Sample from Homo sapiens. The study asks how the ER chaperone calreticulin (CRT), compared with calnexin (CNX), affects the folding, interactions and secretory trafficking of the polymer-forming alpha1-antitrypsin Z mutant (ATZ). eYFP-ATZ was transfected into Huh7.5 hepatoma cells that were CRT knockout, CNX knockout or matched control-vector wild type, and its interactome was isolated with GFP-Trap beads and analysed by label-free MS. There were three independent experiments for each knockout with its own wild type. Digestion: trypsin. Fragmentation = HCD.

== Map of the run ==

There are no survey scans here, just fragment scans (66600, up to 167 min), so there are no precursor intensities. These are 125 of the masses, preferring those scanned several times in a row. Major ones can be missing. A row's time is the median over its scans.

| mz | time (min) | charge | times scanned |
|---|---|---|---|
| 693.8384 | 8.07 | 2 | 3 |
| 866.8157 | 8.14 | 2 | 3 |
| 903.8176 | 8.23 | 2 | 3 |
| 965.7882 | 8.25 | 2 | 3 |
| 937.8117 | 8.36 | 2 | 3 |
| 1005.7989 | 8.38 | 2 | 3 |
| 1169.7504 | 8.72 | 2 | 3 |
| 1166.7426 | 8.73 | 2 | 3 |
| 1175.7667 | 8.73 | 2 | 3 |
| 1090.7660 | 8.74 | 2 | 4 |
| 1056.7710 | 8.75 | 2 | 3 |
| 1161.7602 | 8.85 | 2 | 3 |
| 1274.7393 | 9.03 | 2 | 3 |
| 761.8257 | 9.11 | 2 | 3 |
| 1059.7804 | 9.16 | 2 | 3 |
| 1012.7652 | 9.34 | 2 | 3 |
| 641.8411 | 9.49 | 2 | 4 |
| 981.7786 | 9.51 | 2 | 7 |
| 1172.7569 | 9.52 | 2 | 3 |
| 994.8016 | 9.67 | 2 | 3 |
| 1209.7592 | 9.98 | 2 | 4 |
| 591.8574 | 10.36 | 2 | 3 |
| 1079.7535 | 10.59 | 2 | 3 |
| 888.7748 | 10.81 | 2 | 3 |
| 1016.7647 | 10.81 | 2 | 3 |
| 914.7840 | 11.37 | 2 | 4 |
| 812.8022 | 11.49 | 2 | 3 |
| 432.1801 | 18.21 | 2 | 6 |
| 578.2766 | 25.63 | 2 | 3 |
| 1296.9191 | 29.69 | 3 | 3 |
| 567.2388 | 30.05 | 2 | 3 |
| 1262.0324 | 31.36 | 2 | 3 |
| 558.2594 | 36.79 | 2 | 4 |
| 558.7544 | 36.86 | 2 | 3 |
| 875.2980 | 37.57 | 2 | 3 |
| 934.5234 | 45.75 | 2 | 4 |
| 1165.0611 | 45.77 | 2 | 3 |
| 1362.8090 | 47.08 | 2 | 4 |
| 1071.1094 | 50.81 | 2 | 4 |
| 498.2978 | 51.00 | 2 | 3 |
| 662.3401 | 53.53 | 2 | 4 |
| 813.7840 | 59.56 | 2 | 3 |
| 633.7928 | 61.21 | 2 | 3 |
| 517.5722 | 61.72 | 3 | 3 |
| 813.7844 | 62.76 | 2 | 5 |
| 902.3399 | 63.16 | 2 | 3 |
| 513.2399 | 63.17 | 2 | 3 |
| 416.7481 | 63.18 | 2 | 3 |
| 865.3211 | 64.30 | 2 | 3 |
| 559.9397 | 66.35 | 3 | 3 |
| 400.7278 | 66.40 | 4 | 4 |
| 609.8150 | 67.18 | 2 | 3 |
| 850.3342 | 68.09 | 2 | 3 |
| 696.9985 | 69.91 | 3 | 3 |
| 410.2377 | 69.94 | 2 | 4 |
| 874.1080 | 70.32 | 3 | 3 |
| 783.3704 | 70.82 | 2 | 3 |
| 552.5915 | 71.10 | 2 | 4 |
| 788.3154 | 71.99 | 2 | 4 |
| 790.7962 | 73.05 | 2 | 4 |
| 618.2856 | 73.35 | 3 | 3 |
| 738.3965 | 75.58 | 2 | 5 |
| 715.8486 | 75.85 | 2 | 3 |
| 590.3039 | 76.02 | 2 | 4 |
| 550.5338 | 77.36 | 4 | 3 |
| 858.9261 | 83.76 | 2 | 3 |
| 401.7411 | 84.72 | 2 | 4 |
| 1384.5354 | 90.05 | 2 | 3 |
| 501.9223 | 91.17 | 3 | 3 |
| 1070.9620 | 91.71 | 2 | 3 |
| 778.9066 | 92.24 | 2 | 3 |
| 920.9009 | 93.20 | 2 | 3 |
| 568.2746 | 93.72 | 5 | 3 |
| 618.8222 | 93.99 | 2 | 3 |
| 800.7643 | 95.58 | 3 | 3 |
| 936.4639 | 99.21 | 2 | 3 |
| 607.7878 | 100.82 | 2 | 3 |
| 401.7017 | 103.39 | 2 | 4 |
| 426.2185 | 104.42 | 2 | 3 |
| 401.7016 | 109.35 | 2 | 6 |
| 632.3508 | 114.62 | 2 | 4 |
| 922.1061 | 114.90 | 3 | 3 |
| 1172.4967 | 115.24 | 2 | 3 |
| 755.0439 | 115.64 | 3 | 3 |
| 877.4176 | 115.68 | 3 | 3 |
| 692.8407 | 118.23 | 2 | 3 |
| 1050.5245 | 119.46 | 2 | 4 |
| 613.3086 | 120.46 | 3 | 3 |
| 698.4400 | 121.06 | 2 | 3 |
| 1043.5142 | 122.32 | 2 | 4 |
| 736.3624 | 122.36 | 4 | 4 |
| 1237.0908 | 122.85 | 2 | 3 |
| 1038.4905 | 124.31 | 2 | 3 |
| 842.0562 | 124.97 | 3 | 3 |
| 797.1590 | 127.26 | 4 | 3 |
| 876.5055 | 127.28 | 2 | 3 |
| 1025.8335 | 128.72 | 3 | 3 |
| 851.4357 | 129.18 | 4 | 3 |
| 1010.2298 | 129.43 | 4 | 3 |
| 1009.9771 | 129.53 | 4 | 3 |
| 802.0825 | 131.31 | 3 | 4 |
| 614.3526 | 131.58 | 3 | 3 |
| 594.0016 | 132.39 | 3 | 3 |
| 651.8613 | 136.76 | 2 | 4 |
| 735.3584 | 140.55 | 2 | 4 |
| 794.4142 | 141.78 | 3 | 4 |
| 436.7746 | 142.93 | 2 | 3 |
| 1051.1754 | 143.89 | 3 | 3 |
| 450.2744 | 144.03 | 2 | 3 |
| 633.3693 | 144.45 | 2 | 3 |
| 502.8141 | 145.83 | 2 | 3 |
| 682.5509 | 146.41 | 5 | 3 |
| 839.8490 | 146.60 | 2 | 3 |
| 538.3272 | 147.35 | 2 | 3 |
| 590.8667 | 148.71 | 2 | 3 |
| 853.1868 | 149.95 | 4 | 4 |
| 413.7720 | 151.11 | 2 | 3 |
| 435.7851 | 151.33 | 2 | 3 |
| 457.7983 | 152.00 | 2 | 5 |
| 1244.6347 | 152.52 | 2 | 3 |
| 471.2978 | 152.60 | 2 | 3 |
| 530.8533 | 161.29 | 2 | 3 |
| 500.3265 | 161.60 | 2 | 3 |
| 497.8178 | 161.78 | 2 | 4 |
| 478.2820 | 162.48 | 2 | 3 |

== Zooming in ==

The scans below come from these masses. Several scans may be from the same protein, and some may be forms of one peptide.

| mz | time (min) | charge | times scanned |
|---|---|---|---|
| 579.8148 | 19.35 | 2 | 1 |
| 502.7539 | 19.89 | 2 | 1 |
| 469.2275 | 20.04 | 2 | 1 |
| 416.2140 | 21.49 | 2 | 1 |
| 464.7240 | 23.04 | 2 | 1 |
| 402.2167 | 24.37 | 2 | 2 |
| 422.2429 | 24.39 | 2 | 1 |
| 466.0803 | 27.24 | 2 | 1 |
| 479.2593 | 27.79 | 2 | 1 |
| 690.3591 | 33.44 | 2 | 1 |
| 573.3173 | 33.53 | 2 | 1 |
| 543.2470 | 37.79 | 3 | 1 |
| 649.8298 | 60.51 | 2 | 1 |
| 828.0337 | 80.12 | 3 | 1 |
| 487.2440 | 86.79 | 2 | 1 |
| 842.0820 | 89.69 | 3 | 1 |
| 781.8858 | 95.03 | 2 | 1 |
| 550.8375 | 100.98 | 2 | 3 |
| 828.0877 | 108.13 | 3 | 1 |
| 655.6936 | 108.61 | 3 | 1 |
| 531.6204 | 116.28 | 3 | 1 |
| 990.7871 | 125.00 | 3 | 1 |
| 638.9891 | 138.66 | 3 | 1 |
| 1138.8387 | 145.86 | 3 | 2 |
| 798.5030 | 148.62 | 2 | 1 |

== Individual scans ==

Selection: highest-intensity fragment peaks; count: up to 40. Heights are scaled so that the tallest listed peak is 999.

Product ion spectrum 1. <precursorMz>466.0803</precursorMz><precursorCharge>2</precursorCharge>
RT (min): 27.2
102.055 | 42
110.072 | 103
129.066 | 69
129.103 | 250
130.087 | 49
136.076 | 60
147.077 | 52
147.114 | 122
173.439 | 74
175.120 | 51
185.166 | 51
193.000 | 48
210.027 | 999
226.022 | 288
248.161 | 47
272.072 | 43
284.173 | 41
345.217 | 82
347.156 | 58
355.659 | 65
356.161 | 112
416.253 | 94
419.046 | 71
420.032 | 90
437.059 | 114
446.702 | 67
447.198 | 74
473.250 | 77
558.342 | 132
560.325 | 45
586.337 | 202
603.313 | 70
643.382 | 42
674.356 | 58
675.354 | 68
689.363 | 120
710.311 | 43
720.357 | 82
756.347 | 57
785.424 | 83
Annotation: nothing assigned
Proposed sequence: not identified

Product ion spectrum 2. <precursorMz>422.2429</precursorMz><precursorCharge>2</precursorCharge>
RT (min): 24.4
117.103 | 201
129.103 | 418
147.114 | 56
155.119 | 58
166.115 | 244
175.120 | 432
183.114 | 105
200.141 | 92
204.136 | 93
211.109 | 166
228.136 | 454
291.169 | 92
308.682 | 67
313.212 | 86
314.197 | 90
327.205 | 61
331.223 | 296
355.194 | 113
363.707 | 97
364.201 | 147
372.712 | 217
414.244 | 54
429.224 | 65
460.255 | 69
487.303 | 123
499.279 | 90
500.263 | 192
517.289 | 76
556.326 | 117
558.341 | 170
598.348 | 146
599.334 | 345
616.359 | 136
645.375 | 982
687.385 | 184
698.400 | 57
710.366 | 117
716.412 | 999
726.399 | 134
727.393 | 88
Annotation: y1 (175.12), a2 (200.14), b2-NH3 (211.11), b2 (228.14), y5++ (308.68), y2-H2O (313.21), y2-NH3 (314.20), b3 (327.21), y2 (331.22), y6-H2O++ (363.71), y6-NH3++ (364.20), y6++ (372.71), y3-NH3 (429.22), y4-H2O (499.28), y4-NH3 (500.26), y4 (517.29), y5-H2O (598.35), y5-NH3 (599.33), y5 (616.36), y6-H2O (726.40), y6-NH3 (727.39)
Proposed sequence: VQVADRR (99%)
Protein: Phosphoacetylglucosamine mutase (PGM3, O95394)

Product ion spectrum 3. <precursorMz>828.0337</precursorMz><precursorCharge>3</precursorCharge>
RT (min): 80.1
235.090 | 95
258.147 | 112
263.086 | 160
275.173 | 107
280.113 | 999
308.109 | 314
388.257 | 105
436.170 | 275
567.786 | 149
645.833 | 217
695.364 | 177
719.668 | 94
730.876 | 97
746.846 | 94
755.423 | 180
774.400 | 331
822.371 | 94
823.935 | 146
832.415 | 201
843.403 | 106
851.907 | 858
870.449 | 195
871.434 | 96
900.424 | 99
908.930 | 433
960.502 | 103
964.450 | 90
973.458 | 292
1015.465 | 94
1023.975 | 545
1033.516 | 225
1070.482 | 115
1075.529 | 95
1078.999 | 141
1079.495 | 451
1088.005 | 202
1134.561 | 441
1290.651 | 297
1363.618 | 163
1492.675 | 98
Annotation: y2-NH3 (258.15), y2 (275.17), a2 (280.11), b2 (308.11), y3 (388.26), b3 (436.17), y12++ (746.85), parent-NH3+++ (822.37), y7 (832.42), y14-NH3++ (843.40), y14++ (851.91), y15-NH3++ (900.42), y15++ (908.93), y8 (960.50), y16-H2O++ (964.45), y16++ (973.46), y17-NH3++ (1015.47), y17++ (1023.98), y9 (1075.53), y18-H2O++ (1079.00), y18-NH3++ (1079.50), y18++ (1088.01), y11 (1363.62), y12 (1492.68)
Proposed sequence: C(+57.02)FQTENPLEC(+57.02)QDKGEEELQK (99%)
Protein: Alpha-fetoprotein (AFP, P02771)

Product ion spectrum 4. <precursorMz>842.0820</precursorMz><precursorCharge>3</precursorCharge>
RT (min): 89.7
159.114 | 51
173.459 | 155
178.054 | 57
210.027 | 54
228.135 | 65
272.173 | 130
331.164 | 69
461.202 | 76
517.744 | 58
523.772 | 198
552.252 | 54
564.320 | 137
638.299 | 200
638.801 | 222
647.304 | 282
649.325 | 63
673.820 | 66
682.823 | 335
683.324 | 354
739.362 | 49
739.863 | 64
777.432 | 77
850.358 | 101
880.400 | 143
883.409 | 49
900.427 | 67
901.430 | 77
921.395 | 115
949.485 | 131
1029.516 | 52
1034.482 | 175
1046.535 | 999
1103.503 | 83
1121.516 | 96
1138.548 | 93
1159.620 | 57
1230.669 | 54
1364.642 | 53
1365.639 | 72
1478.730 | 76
Annotation: y10++ (523.77), y10-NH3 (1029.52), y10 (1046.54), y11 (1159.62), b13 (1364.64), b13 M+1 (1365.64)
Proposed sequence: MGDVNQSVASDFILVGLFSHSGSR picked at isotope +1 (55%)
Protein: Olfactory receptor 2Z1 (OR2Z1, Q8NG97), if the peptide is right

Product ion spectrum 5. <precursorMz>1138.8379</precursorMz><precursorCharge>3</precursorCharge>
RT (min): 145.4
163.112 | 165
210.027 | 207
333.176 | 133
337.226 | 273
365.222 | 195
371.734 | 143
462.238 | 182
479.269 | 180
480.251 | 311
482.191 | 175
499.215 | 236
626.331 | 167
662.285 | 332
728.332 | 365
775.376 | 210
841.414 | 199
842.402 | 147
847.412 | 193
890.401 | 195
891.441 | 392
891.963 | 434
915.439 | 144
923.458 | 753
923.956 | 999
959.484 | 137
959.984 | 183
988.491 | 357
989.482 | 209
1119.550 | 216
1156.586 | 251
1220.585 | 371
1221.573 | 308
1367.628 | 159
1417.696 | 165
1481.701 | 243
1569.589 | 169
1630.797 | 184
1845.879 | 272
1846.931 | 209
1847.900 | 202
Annotation: y3 (333.18), internal PGPI (365.22), y4-H2O (462.24), y4 (480.25), internal PGPINF (626.33), y6 (728.33), y7 (841.41), y16++ (923.46), y16++ M+1 (923.96), y8 (988.49), y9 (1119.55), y10-CH4SO (1156.59), y10 (1220.59), y11 (1367.63), y12-CH4SO (1417.70), y12 (1481.70), y16 (1845.88)
Proposed sequence: NPTDEYLEGMMSEAPGPINFTMFLTM(+15.99)FGEK picked at isotope +1 (50%); else N(+0.98)PTDEYLEGMMSEAPGPINFTMFLTM(+15.99)FGEK (35%)
Deamidation and a 13C precursor both add about 1 Da.
Protein: Myosin regulatory light polypeptide 9 (MYL9, P24844)

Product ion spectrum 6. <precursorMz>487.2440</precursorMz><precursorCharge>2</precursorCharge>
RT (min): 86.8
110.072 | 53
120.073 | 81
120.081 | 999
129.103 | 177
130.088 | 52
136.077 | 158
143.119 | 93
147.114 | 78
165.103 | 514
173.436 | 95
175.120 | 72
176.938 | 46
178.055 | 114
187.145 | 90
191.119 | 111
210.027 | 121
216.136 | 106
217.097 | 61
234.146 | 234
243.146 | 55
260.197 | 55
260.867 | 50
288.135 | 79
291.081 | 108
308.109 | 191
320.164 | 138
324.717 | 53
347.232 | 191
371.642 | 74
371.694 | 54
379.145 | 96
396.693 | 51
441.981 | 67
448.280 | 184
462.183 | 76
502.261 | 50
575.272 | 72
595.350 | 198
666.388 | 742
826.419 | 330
Annotation: imm(F) (120.08), y1-H2O (129.10), y1-NH3 (130.09), y1 (147.11), y2-H2O (216.14), y2 (234.15), b2 (308.11), internal AFT (320.16), y3 (347.23), b3 (379.15), y4 (448.28), y5 (595.35), y6 (666.39), y7 (826.42)
Proposed sequence: FC(+57.02)AFTLSK (99%)
Protein: Dihydroxyacetone phosphate acyltransferase (GNPAT, O15228)

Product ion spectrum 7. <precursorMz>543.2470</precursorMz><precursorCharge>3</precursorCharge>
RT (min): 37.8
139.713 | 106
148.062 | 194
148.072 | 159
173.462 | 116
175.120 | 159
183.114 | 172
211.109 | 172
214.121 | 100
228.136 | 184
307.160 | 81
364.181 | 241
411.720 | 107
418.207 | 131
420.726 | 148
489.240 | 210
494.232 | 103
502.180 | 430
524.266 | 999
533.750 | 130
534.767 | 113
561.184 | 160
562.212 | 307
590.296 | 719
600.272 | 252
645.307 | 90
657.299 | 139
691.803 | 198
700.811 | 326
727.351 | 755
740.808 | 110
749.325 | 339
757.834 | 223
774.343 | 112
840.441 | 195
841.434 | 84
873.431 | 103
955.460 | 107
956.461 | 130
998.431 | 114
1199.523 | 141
Annotation: y1 (175.12), b2-NH3 (211.11), b2 (228.14), y6++ (364.18), y7-H2O++ (411.72), y3 (418.21), y7++ (420.73), y4 (489.24), y9-H2O++ (533.75), y5 (590.30), y10++ (600.27), y11++ (657.30), y12-H2O++ (691.80), y12++ (700.81), y6 (727.35), y13-NH3++ (749.33), y13++ (757.83), y7 (840.44), y8 (955.46), y10 (1199.52)
Proposed sequence: LNSNDEDIHTANER (99%)
Protein: Argininosuccinate lyase (ASL, P04424)

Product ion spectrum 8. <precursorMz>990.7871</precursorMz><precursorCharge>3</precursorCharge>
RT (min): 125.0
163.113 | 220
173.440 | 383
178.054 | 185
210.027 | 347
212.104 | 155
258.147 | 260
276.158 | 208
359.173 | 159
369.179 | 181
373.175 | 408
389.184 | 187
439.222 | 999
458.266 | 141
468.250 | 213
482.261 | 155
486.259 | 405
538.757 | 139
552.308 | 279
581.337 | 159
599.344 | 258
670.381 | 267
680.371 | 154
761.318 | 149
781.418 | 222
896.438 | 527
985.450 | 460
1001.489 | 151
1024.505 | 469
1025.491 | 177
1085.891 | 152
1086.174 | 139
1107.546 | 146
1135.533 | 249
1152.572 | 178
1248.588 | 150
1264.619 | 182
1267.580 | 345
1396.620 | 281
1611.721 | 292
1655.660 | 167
Annotation: internal PN (212.10), b3 (258.15), y2 (276.16), internal PNF (359.17), b4 (373.18), y3 (439.22), a5 (458.27), b5-H2O (468.25), b5 (486.26), y4 (552.31), b6-H2O (581.34), b6 (599.34), b7 (670.38), y5 (680.37), y6 (781.42), y7 (896.44), y16++ (985.45), b10 (1001.49), y8 (1024.51), y9-NH3 (1135.53), y9 (1152.57), y10 (1267.58), y11 (1396.62), y13 (1611.72)
Proposed sequence: SAVDILATDDPNFSQEDQQDTQIYEK (99%)
Protein: DNA replication licensing factor MCM3 (MCM3, P25205)

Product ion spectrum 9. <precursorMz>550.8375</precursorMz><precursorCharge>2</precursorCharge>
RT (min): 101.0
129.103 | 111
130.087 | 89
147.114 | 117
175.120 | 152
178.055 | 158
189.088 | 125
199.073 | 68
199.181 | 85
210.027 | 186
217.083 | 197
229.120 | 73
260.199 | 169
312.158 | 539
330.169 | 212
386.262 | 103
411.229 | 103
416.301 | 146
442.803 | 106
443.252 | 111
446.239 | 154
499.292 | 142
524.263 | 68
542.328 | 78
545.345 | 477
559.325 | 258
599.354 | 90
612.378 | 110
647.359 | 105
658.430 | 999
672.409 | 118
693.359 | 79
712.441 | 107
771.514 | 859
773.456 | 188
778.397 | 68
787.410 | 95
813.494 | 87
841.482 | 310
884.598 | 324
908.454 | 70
Annotation: y1-H2O (129.10), y1-NH3 (130.09), y1 (147.11), internal SE-CO (189.09), internal SE-H2O (199.07), internal SE (217.08), y2 (260.20), b3-H2O (312.16), b3 (330.17), y6++ (386.26), y3 (416.30), b4 (443.25), parent-NH3++ (542.33), y4 (545.35), y5 (658.43), y6 (771.51), a7 (813.49), b7 (841.48)
Proposed sequence: ISELLERLK (98%)
Protein: Midasin (MDN1, Q9NU22)

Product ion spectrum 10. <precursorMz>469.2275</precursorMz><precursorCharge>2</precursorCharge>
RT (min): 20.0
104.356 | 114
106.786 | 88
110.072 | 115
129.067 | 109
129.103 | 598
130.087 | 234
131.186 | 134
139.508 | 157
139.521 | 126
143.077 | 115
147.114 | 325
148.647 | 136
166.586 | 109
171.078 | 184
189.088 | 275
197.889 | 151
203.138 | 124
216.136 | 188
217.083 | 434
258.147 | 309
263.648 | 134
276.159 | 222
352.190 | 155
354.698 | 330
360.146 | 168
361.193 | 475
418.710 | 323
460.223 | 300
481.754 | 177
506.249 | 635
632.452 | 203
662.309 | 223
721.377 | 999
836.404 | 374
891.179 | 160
Annotation: y1-H2O (129.10), y1-NH3 (130.09), y1 (147.11), a2 (189.09), internal SK (216.14), b2 (217.08), y2-H2O (258.15), y2 (276.16), y6-H2O++ (352.19), y6++ (361.19), y7++ (418.71), parent-H2O++ (460.22), y4 (506.25), b6 (662.31), y6 (721.38), y7 (836.40)
Proposed sequence: TDSKTEEK (98%)
Protein: RalBP1-associated Eps domain-containing protein 1 (REPS1, Q96D71)

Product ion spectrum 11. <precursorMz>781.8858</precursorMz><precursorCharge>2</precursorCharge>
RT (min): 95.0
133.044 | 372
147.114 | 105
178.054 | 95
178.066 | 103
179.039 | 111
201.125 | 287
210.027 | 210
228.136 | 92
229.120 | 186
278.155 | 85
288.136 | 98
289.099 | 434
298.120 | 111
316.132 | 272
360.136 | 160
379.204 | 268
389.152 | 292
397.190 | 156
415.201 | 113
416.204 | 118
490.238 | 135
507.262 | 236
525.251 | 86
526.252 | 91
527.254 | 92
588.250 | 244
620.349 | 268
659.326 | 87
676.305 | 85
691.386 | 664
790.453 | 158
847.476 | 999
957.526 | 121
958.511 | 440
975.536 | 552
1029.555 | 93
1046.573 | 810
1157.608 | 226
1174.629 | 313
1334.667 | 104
Annotation: imm(C(cam)) (133.04), y1 (147.11), a2 (201.13), internal GVA (228.14), b2 (229.12), y2 (278.16), internal C(+57.02)Q (289.10), internal C(+57.02)QA (360.14), y3 (379.20), b3 (389.15), y4-NH3 (490.24), y4 (507.26), b5 (588.25), y5 (620.35), y12-NH3++ (659.33), y6 (691.39), y7 (790.45), y8 (847.48), y9-H2O (957.53), y9-NH3 (958.51), y9 (975.54), y10-NH3 (1029.56), y10 (1046.57), y11-NH3 (1157.61), y11 (1174.63), y12 (1334.67)
Proposed sequence: DLC(+57.02)QAQGVALQTMK (99%)
Protein: Alpha-fetoprotein (AFP, P02771)

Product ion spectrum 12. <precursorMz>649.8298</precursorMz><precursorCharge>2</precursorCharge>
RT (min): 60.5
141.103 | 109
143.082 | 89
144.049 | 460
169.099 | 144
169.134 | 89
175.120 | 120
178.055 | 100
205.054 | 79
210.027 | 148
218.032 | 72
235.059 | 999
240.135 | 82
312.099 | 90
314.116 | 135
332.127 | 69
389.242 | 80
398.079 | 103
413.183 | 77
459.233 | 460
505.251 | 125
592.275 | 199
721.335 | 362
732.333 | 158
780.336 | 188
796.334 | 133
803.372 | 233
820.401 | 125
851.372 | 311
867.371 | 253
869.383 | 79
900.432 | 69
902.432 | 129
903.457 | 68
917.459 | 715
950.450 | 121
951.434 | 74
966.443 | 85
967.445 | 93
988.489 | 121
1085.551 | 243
Annotation: b2 (143.08), y1 (175.12), internal AAP (240.14), y8++ (459.23), y4 (505.25), y6 (721.34), y7-NH3 (803.37), y7 (820.40), y8-NH3 (900.43), y8 (917.46), y9 (988.49), y10 (1085.55)
Proposed sequence: AAAPAPVSEAVC(+57.02)R (99%)
Protein: Calpastatin (CAST, P20810)

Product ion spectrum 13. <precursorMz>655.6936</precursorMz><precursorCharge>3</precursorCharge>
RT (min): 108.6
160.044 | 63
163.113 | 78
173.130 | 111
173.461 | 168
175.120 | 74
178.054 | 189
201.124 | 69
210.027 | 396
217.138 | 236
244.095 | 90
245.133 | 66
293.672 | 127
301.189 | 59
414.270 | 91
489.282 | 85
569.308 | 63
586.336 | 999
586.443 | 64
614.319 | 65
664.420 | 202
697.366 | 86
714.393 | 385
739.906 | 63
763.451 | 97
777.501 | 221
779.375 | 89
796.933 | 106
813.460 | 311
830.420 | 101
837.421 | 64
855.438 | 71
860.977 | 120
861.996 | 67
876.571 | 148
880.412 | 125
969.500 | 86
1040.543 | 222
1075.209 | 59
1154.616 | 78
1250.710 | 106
Annotation: a2 (217.14), b2 (245.13), y3 (301.19), y4 (414.27), y6 (664.42), b6-H2O (697.37), y13++ (739.91), y7 (777.50), y14++ (796.93), b7 (830.42), y15++ (860.98), y8 (876.57), y11 (1250.71)
Proposed sequence: MIKNEVDMQVLHLLGPK (99%)
Protein: Glutamine--tRNA ligase (QARS1, P47897)

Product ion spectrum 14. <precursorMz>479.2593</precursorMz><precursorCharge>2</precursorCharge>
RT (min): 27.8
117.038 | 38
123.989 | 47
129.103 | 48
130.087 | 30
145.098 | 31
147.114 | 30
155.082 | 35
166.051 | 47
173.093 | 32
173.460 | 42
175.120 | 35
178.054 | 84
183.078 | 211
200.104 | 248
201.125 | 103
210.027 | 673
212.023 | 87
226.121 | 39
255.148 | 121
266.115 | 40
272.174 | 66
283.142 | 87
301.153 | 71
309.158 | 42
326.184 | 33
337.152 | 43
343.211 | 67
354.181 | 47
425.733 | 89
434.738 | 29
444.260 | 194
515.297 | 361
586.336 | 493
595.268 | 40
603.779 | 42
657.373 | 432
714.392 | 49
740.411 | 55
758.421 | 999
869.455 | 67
Annotation: a2 (145.10), b2-H2O (155.08), b2 (173.09), y1 (175.12), b3-H2O (226.12), b4-H2O (354.18), y8-H2O++ (434.74), y5 (586.34), y6 (714.39), y8-NH3 (869.46)
Proposed sequence: ATAQPSQVR (80%); else GVSQAPTAAR (10%)
More than one sequence is compatible with the scan.
Protein: Ferritin heavy polypeptide-like 17 (FTHL17, Q9BXU8), if the peptide is right

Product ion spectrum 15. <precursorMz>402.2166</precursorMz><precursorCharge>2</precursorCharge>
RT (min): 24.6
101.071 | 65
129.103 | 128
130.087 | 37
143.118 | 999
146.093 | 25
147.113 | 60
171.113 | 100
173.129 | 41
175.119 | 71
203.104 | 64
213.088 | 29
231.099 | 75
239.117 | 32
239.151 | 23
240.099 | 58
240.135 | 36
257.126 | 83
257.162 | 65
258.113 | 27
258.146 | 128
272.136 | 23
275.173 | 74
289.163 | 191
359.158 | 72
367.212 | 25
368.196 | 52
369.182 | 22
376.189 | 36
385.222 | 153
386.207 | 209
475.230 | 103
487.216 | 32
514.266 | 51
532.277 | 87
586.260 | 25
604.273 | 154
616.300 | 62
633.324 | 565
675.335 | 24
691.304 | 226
Annotation: imm(Q) (101.07), y1-H2O (129.10), y1-NH3 (130.09), a2 (143.12), y1 (147.11), b2 (171.11), internal TE-CO (203.10), internal TE-H2O (213.09), internal TE (231.10), internal QQ (257.13), y2-H2O (257.16), y2-NH3 (258.15), y2 (275.17), internal TEQ (359.16), y3-H2O (385.22), y3-NH3 (386.21), internal TEQQ (487.22), y4-H2O (514.27), y4 (532.28), y5-NH3 (616.30), y5 (633.32)
Proposed sequence: GITEQQK (90%)
Protein: X-ray repair cross-complementing protein 5 (XRCC5, P13010)

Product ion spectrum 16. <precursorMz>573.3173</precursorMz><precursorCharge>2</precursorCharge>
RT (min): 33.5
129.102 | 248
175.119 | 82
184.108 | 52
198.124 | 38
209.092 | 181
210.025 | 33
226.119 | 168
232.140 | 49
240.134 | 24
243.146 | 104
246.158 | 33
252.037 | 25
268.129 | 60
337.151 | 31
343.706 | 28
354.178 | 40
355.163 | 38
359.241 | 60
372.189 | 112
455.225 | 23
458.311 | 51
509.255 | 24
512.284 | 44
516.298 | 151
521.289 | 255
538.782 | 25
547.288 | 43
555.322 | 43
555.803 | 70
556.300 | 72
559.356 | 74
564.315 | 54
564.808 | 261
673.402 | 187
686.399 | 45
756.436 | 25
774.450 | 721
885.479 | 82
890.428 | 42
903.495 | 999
Annotation: y1 (175.12), b2-NH3 (226.12), b2 (243.15), y2 (246.16), b3-H2O (354.18), b3-NH3 (355.16), y3 (359.24), b3 (372.19), b4-H2O (455.23), y4 (458.31), y9++ (516.30), y5 (559.36), parent-H2O++ (564.32), parent-NH3++ (564.81), y6 (673.40), y7-H2O (756.44), y7 (774.45), y8-H2O (885.48), y8 (903.50)
Proposed sequence: NKETNTVLAR (99%)
Protein: RalBP1-associated Eps domain-containing protein 1 (REPS1, Q96D71)

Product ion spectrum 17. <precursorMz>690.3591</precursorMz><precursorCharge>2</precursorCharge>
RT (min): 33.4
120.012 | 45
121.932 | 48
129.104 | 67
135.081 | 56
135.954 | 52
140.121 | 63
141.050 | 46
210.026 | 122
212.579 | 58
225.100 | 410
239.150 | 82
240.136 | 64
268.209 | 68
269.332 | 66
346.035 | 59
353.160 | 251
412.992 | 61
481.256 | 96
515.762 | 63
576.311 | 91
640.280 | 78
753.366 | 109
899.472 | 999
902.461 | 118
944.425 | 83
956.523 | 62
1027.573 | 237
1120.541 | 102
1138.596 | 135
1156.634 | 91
Annotation: y1-H2O (129.10), b2 (225.10), b3 (353.16), b4 (481.26), internal PPQGME (640.28), y8 (899.47), y9 (1027.57), y10-NH3 (1138.60)
Proposed sequence: SHQKPPQGMEIK (90%)
Protein: Phosphoacetylglucosamine mutase (PGM3, O95394)

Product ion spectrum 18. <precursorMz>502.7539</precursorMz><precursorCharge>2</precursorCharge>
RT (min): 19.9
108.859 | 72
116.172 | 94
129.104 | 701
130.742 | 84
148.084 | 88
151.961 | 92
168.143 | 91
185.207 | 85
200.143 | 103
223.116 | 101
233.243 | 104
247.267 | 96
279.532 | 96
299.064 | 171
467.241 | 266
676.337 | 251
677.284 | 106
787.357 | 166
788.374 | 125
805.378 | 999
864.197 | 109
Annotation: y1-H2O (129.10), b2 (200.14), y7++ (467.24), y5 (676.34), y6-H2O (787.36), y6 (805.38)
Proposed sequence: AKEEDREK (90%)
Protein: Calpastatin (CAST, P20810)

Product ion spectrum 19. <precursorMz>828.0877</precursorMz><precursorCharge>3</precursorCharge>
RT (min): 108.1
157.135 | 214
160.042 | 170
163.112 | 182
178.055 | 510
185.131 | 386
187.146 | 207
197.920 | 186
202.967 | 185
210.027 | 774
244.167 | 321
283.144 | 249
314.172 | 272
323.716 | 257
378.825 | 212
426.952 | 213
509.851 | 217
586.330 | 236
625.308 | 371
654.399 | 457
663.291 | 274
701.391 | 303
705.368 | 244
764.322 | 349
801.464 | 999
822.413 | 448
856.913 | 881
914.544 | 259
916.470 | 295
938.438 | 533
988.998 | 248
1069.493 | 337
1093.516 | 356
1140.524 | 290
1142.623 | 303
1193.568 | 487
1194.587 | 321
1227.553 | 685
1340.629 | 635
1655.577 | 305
Annotation: y2 (244.17), b5 (625.31), y6 (654.40), y7 (801.46), parent-NH3+++ (822.41), y8 (914.54), b8 (938.44), b9 (1069.49), y10 (1142.62), b11 (1227.55), b12 (1340.63)
Proposed sequence: (-17.03)-QTQQRPTDMSALNNLFGPQKPK (90%)
Protein: SCY1-like protein 2 (SCYL2, Q6P3W7)

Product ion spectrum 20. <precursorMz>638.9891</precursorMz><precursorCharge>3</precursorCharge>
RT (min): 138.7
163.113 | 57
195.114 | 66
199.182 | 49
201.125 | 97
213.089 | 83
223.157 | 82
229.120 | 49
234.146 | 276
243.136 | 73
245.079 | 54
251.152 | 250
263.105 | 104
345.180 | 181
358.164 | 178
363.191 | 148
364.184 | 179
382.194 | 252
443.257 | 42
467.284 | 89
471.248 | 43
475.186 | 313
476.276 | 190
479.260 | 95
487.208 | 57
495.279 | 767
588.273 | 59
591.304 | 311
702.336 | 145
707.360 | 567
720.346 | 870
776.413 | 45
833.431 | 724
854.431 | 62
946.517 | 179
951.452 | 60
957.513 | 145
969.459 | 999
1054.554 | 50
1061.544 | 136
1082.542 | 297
Annotation: internal DL-CO (201.13), internal PD (213.09), a2 (223.16), internal DL (229.12), y2 (234.15), internal LE (243.14), internal ED (245.08), b2 (251.15), internal DF (263.11), y3-H2O (345.18), internal LED (358.16), y3 (363.19), b3-H2O (364.18), b3 (382.19), a4 (467.28), internal DLLE (471.25), internal PDFD (475.19), y4 (476.28), internal EDIE (487.21), b4 (495.28), internal PDFDL (588.27), y5 (591.30), y6-H2O (702.34), b6 (707.36), y6 (720.35), y7 (833.43), b7 (854.43), y8 (946.52), b8-H2O (951.45), b8 (969.46), a9 (1054.55), y9 (1061.54), b9 (1082.54)
Proposed sequence: HLMLPDFDLLEDIESK (99%)
Protein: X-ray repair cross-complementing protein 5 (XRCC5, P13010)

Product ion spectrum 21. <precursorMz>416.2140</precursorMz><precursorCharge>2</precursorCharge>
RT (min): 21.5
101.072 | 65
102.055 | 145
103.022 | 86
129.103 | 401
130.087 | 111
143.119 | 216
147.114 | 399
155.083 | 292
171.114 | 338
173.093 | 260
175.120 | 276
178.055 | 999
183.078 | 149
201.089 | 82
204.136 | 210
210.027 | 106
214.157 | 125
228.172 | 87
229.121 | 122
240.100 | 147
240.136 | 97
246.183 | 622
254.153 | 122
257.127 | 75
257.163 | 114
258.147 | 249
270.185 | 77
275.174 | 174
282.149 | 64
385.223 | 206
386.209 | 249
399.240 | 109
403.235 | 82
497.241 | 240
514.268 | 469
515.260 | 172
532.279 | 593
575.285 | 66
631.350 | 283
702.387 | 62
Annotation: imm(Q) (101.07), a1 (102.06), y1-H2O (129.10), y1-NH3 (130.09), y1 (147.11), a2 (173.09), b2-H2O (183.08), b2 (201.09), y2-H2O (257.16), y2-NH3 (258.15), y2 (275.17), b3-H2O (282.15), y3-H2O (385.22), y3-NH3 (386.21), y3 (403.24), y4-H2O (514.27), y4 (532.28), y5 (631.35), y6 (702.39)
Proposed sequence: EAVEQQK (99%)
Protein: Ribosome-binding protein 1 (RRBP1, Q9P2E9)

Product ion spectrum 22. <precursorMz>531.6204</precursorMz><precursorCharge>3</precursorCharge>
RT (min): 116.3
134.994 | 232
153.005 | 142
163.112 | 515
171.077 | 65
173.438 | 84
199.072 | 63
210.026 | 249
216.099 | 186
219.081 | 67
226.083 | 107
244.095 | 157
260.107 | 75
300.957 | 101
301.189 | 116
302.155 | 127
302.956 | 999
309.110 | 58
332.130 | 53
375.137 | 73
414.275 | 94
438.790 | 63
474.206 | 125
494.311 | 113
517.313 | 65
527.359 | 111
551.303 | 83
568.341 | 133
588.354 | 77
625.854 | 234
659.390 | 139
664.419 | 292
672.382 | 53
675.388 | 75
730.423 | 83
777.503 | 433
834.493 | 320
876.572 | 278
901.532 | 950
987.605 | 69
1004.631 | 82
Compared with scan 13, this peptide measures about 372.22 Da lighter. Shared peaks include scan 13's y3, y4, y6, y7 and y8.
Annotation: a2 (216.10), b2-H2O (226.08), b2 (244.10), y3 (301.19), internal DMQ (375.14), y4 (414.28), y8++ (438.79), internal VDMQ (474.21), y9-NH3++ (494.31), y5 (527.36), y10++ (568.34), y11++ (625.85), y6 (664.42), y12++ (675.39), y7 (777.50), y8 (876.57), y9-NH3 (987.61), y9 (1004.63)
Proposed sequence: NEVDMQVLHLLGPK (99%)
Protein: Glutamine--tRNA ligase (QARS1, P47897)

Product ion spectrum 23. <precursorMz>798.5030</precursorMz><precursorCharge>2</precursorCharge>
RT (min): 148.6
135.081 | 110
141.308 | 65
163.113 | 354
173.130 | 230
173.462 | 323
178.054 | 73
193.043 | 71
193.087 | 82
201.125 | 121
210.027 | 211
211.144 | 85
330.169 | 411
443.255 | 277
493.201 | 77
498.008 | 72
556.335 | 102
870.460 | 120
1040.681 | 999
Annotation: a2 (173.13), b2 (201.13), b3 (330.17), b4 (443.26), b5 (556.34), y10 (1040.68)
Proposed sequence: SLELLPIILTALATK (90%)
Protein: Fanconi anemia group I protein (FANCI, Q9NVI1)

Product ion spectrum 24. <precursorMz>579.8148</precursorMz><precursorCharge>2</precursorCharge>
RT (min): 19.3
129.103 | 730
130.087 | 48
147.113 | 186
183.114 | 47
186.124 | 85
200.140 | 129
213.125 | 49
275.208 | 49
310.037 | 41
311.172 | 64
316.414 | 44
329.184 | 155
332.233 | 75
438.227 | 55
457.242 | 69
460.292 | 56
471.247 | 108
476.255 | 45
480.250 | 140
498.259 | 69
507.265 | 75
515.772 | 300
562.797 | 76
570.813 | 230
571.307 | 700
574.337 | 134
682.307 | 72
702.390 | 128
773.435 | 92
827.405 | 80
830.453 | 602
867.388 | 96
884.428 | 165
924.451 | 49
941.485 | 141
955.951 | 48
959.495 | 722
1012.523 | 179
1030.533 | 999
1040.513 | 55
Annotation: y1-H2O (129.10), y1-NH3 (130.09), y1 (147.11), b2-NH3 (183.11), internal GK (186.12), b2 (200.14), y2 (275.21), b3-H2O (311.17), b3 (329.18), y3 (332.23), b5 (457.24), y4 (460.29), y9-H2O++ (471.25), y9++ (480.25), y10++ (515.77), parent-H2O++ (570.81), parent-NH3++ (571.31), y5 (574.34), y6 (702.39), y7 (773.44), b8 (827.41), y8 (830.45), b9 (884.43), y9-H2O (941.49), y9 (959.50), b10 (1012.52), y10 (1030.53)
Proposed sequence: KAEGAQNQGKK (99%)
Protein: Ribosome-binding protein 1 (RRBP1, Q9P2E9)

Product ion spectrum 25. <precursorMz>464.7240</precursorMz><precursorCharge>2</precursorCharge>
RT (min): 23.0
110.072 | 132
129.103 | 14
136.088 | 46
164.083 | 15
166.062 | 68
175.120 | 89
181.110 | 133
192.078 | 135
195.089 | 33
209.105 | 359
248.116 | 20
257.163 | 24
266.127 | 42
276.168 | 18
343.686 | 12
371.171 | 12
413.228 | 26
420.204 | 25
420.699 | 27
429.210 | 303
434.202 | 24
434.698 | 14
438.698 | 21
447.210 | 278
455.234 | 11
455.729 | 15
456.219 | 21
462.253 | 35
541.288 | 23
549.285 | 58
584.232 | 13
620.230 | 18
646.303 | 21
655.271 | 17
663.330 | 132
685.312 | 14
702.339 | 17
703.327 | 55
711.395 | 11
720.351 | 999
Annotation: imm(H) (110.07), y1 (175.12), a2 (181.11), internal HG (195.09), b2 (209.11), b3-H2O (248.12), y2-NH3 (257.16), b3 (266.13), y8-H2O++ (420.20), y8-NH3++ (420.70), y8++ (429.21), parent-NH3++ (456.22), y4 (462.25), y5 (549.29), y6-NH3 (646.30), b7 (655.27), y6 (663.33), y7-H2O (702.34), y7-NH3 (703.33), y7 (720.35)
Proposed sequence: AHGNSGMVR (99%)
Protein: Large ribosomal subunit protein eL33 (RPL35A, P18077)

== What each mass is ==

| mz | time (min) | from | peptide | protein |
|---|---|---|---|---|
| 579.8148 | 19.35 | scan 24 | KAEGAQNQGKK | RRBP1 |
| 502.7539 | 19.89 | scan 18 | AKEEDREK | CAST |
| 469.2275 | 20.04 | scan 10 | TDSKTEEK | REPS1 |
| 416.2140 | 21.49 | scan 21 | EAVEQQK | RRBP1 |
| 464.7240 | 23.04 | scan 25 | AHGNSGMVR | RPL35A |
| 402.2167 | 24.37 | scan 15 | GITEQQK | XRCC5 |
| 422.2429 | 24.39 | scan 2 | VQVADRR | PGM3 |
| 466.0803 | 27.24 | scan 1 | not assigned | - |
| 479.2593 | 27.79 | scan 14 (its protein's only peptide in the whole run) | ATAQPSQVR (uncertain) | FTHL17, if the peptide is right (rests on one peptide) |
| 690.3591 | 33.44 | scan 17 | SHQKPPQGMEIK | PGM3 |
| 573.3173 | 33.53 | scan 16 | NKETNTVLAR | REPS1 |
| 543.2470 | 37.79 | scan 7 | LNSNDEDIHTANER | ASL |
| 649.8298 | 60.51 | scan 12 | AAAPAPVSEAVC(+57.02)R | CAST |
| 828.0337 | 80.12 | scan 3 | C(+57.02)FQTENPLEC(+57.02)QDKGEEELQK | AFP |
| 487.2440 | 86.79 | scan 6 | FC(+57.02)AFTLSK | GNPAT |
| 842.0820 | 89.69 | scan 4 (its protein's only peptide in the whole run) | MGDVNQSVASDFILVGLFSHSGSR picked at isotope +1 (uncertain) | OR2Z1, if the peptide is right (rests on one peptide) |
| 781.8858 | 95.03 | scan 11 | DLC(+57.02)QAQGVALQTMK | AFP |
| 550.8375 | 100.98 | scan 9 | ISELLERLK | MDN1 |
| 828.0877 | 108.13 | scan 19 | (-17.03)-QTQQRPTDMSALNNLFGPQKPK | SCYL2 |
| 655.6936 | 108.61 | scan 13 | MIKNEVDMQVLHLLGPK | QARS1 |
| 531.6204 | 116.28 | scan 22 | NEVDMQVLHLLGPK | QARS1 |
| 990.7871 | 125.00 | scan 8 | SAVDILATDDPNFSQEDQQDTQIYEK | MCM3 |
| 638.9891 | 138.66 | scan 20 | HLMLPDFDLLEDIESK | XRCC5 |
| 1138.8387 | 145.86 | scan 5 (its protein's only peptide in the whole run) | NPTDEYLEGMMSEAPGPINFTMFLTM(+15.99)FGEK picked at isotope +1 (uncertain) | MYL9 (rests on one peptide) |
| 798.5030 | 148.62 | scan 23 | SLELLPIILTALATK | FANCI |

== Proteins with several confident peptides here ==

- Scans 2 and 17: 2 peptides of Phosphoacetylglucosamine mutase (PGM3, O95394). These scans cover residues 256-267 and 454-460 of its 542 residues.
- Scans 3 and 11: 2 peptides of Alpha-fetoprotein (AFP, P02771). These scans cover residues 384-403 and 536-549 of its 609 residues.
- Scans 10 and 16: 2 peptides of RalBP1-associated Eps domain-containing protein 1 (REPS1, Q96D71). These scans cover residues 673-680 and 755-764 of its 796 residues.
- Scans 12 and 18: 2 peptides of Calpastatin (CAST, P20810). These scans cover residues 397-409 and 462-469 of its 708 residues.
- Scans 13 and 22: 2 peptides of Glutamine--tRNA ligase (QARS1, P47897). These scans cover residues 164-180 of its 775 residues.
- Scans 15 and 20: 2 peptides of X-ray repair cross-complementing protein 5 (XRCC5, P13010). These scans cover residues 82-97 and 196-202 of its 732 residues.
- Scans 21 and 24: 2 peptides of Ribosome-binding protein 1 (RRBP1, Q9P2E9). These scans cover residues 261-271 and 1008-1014 of its 1410 residues.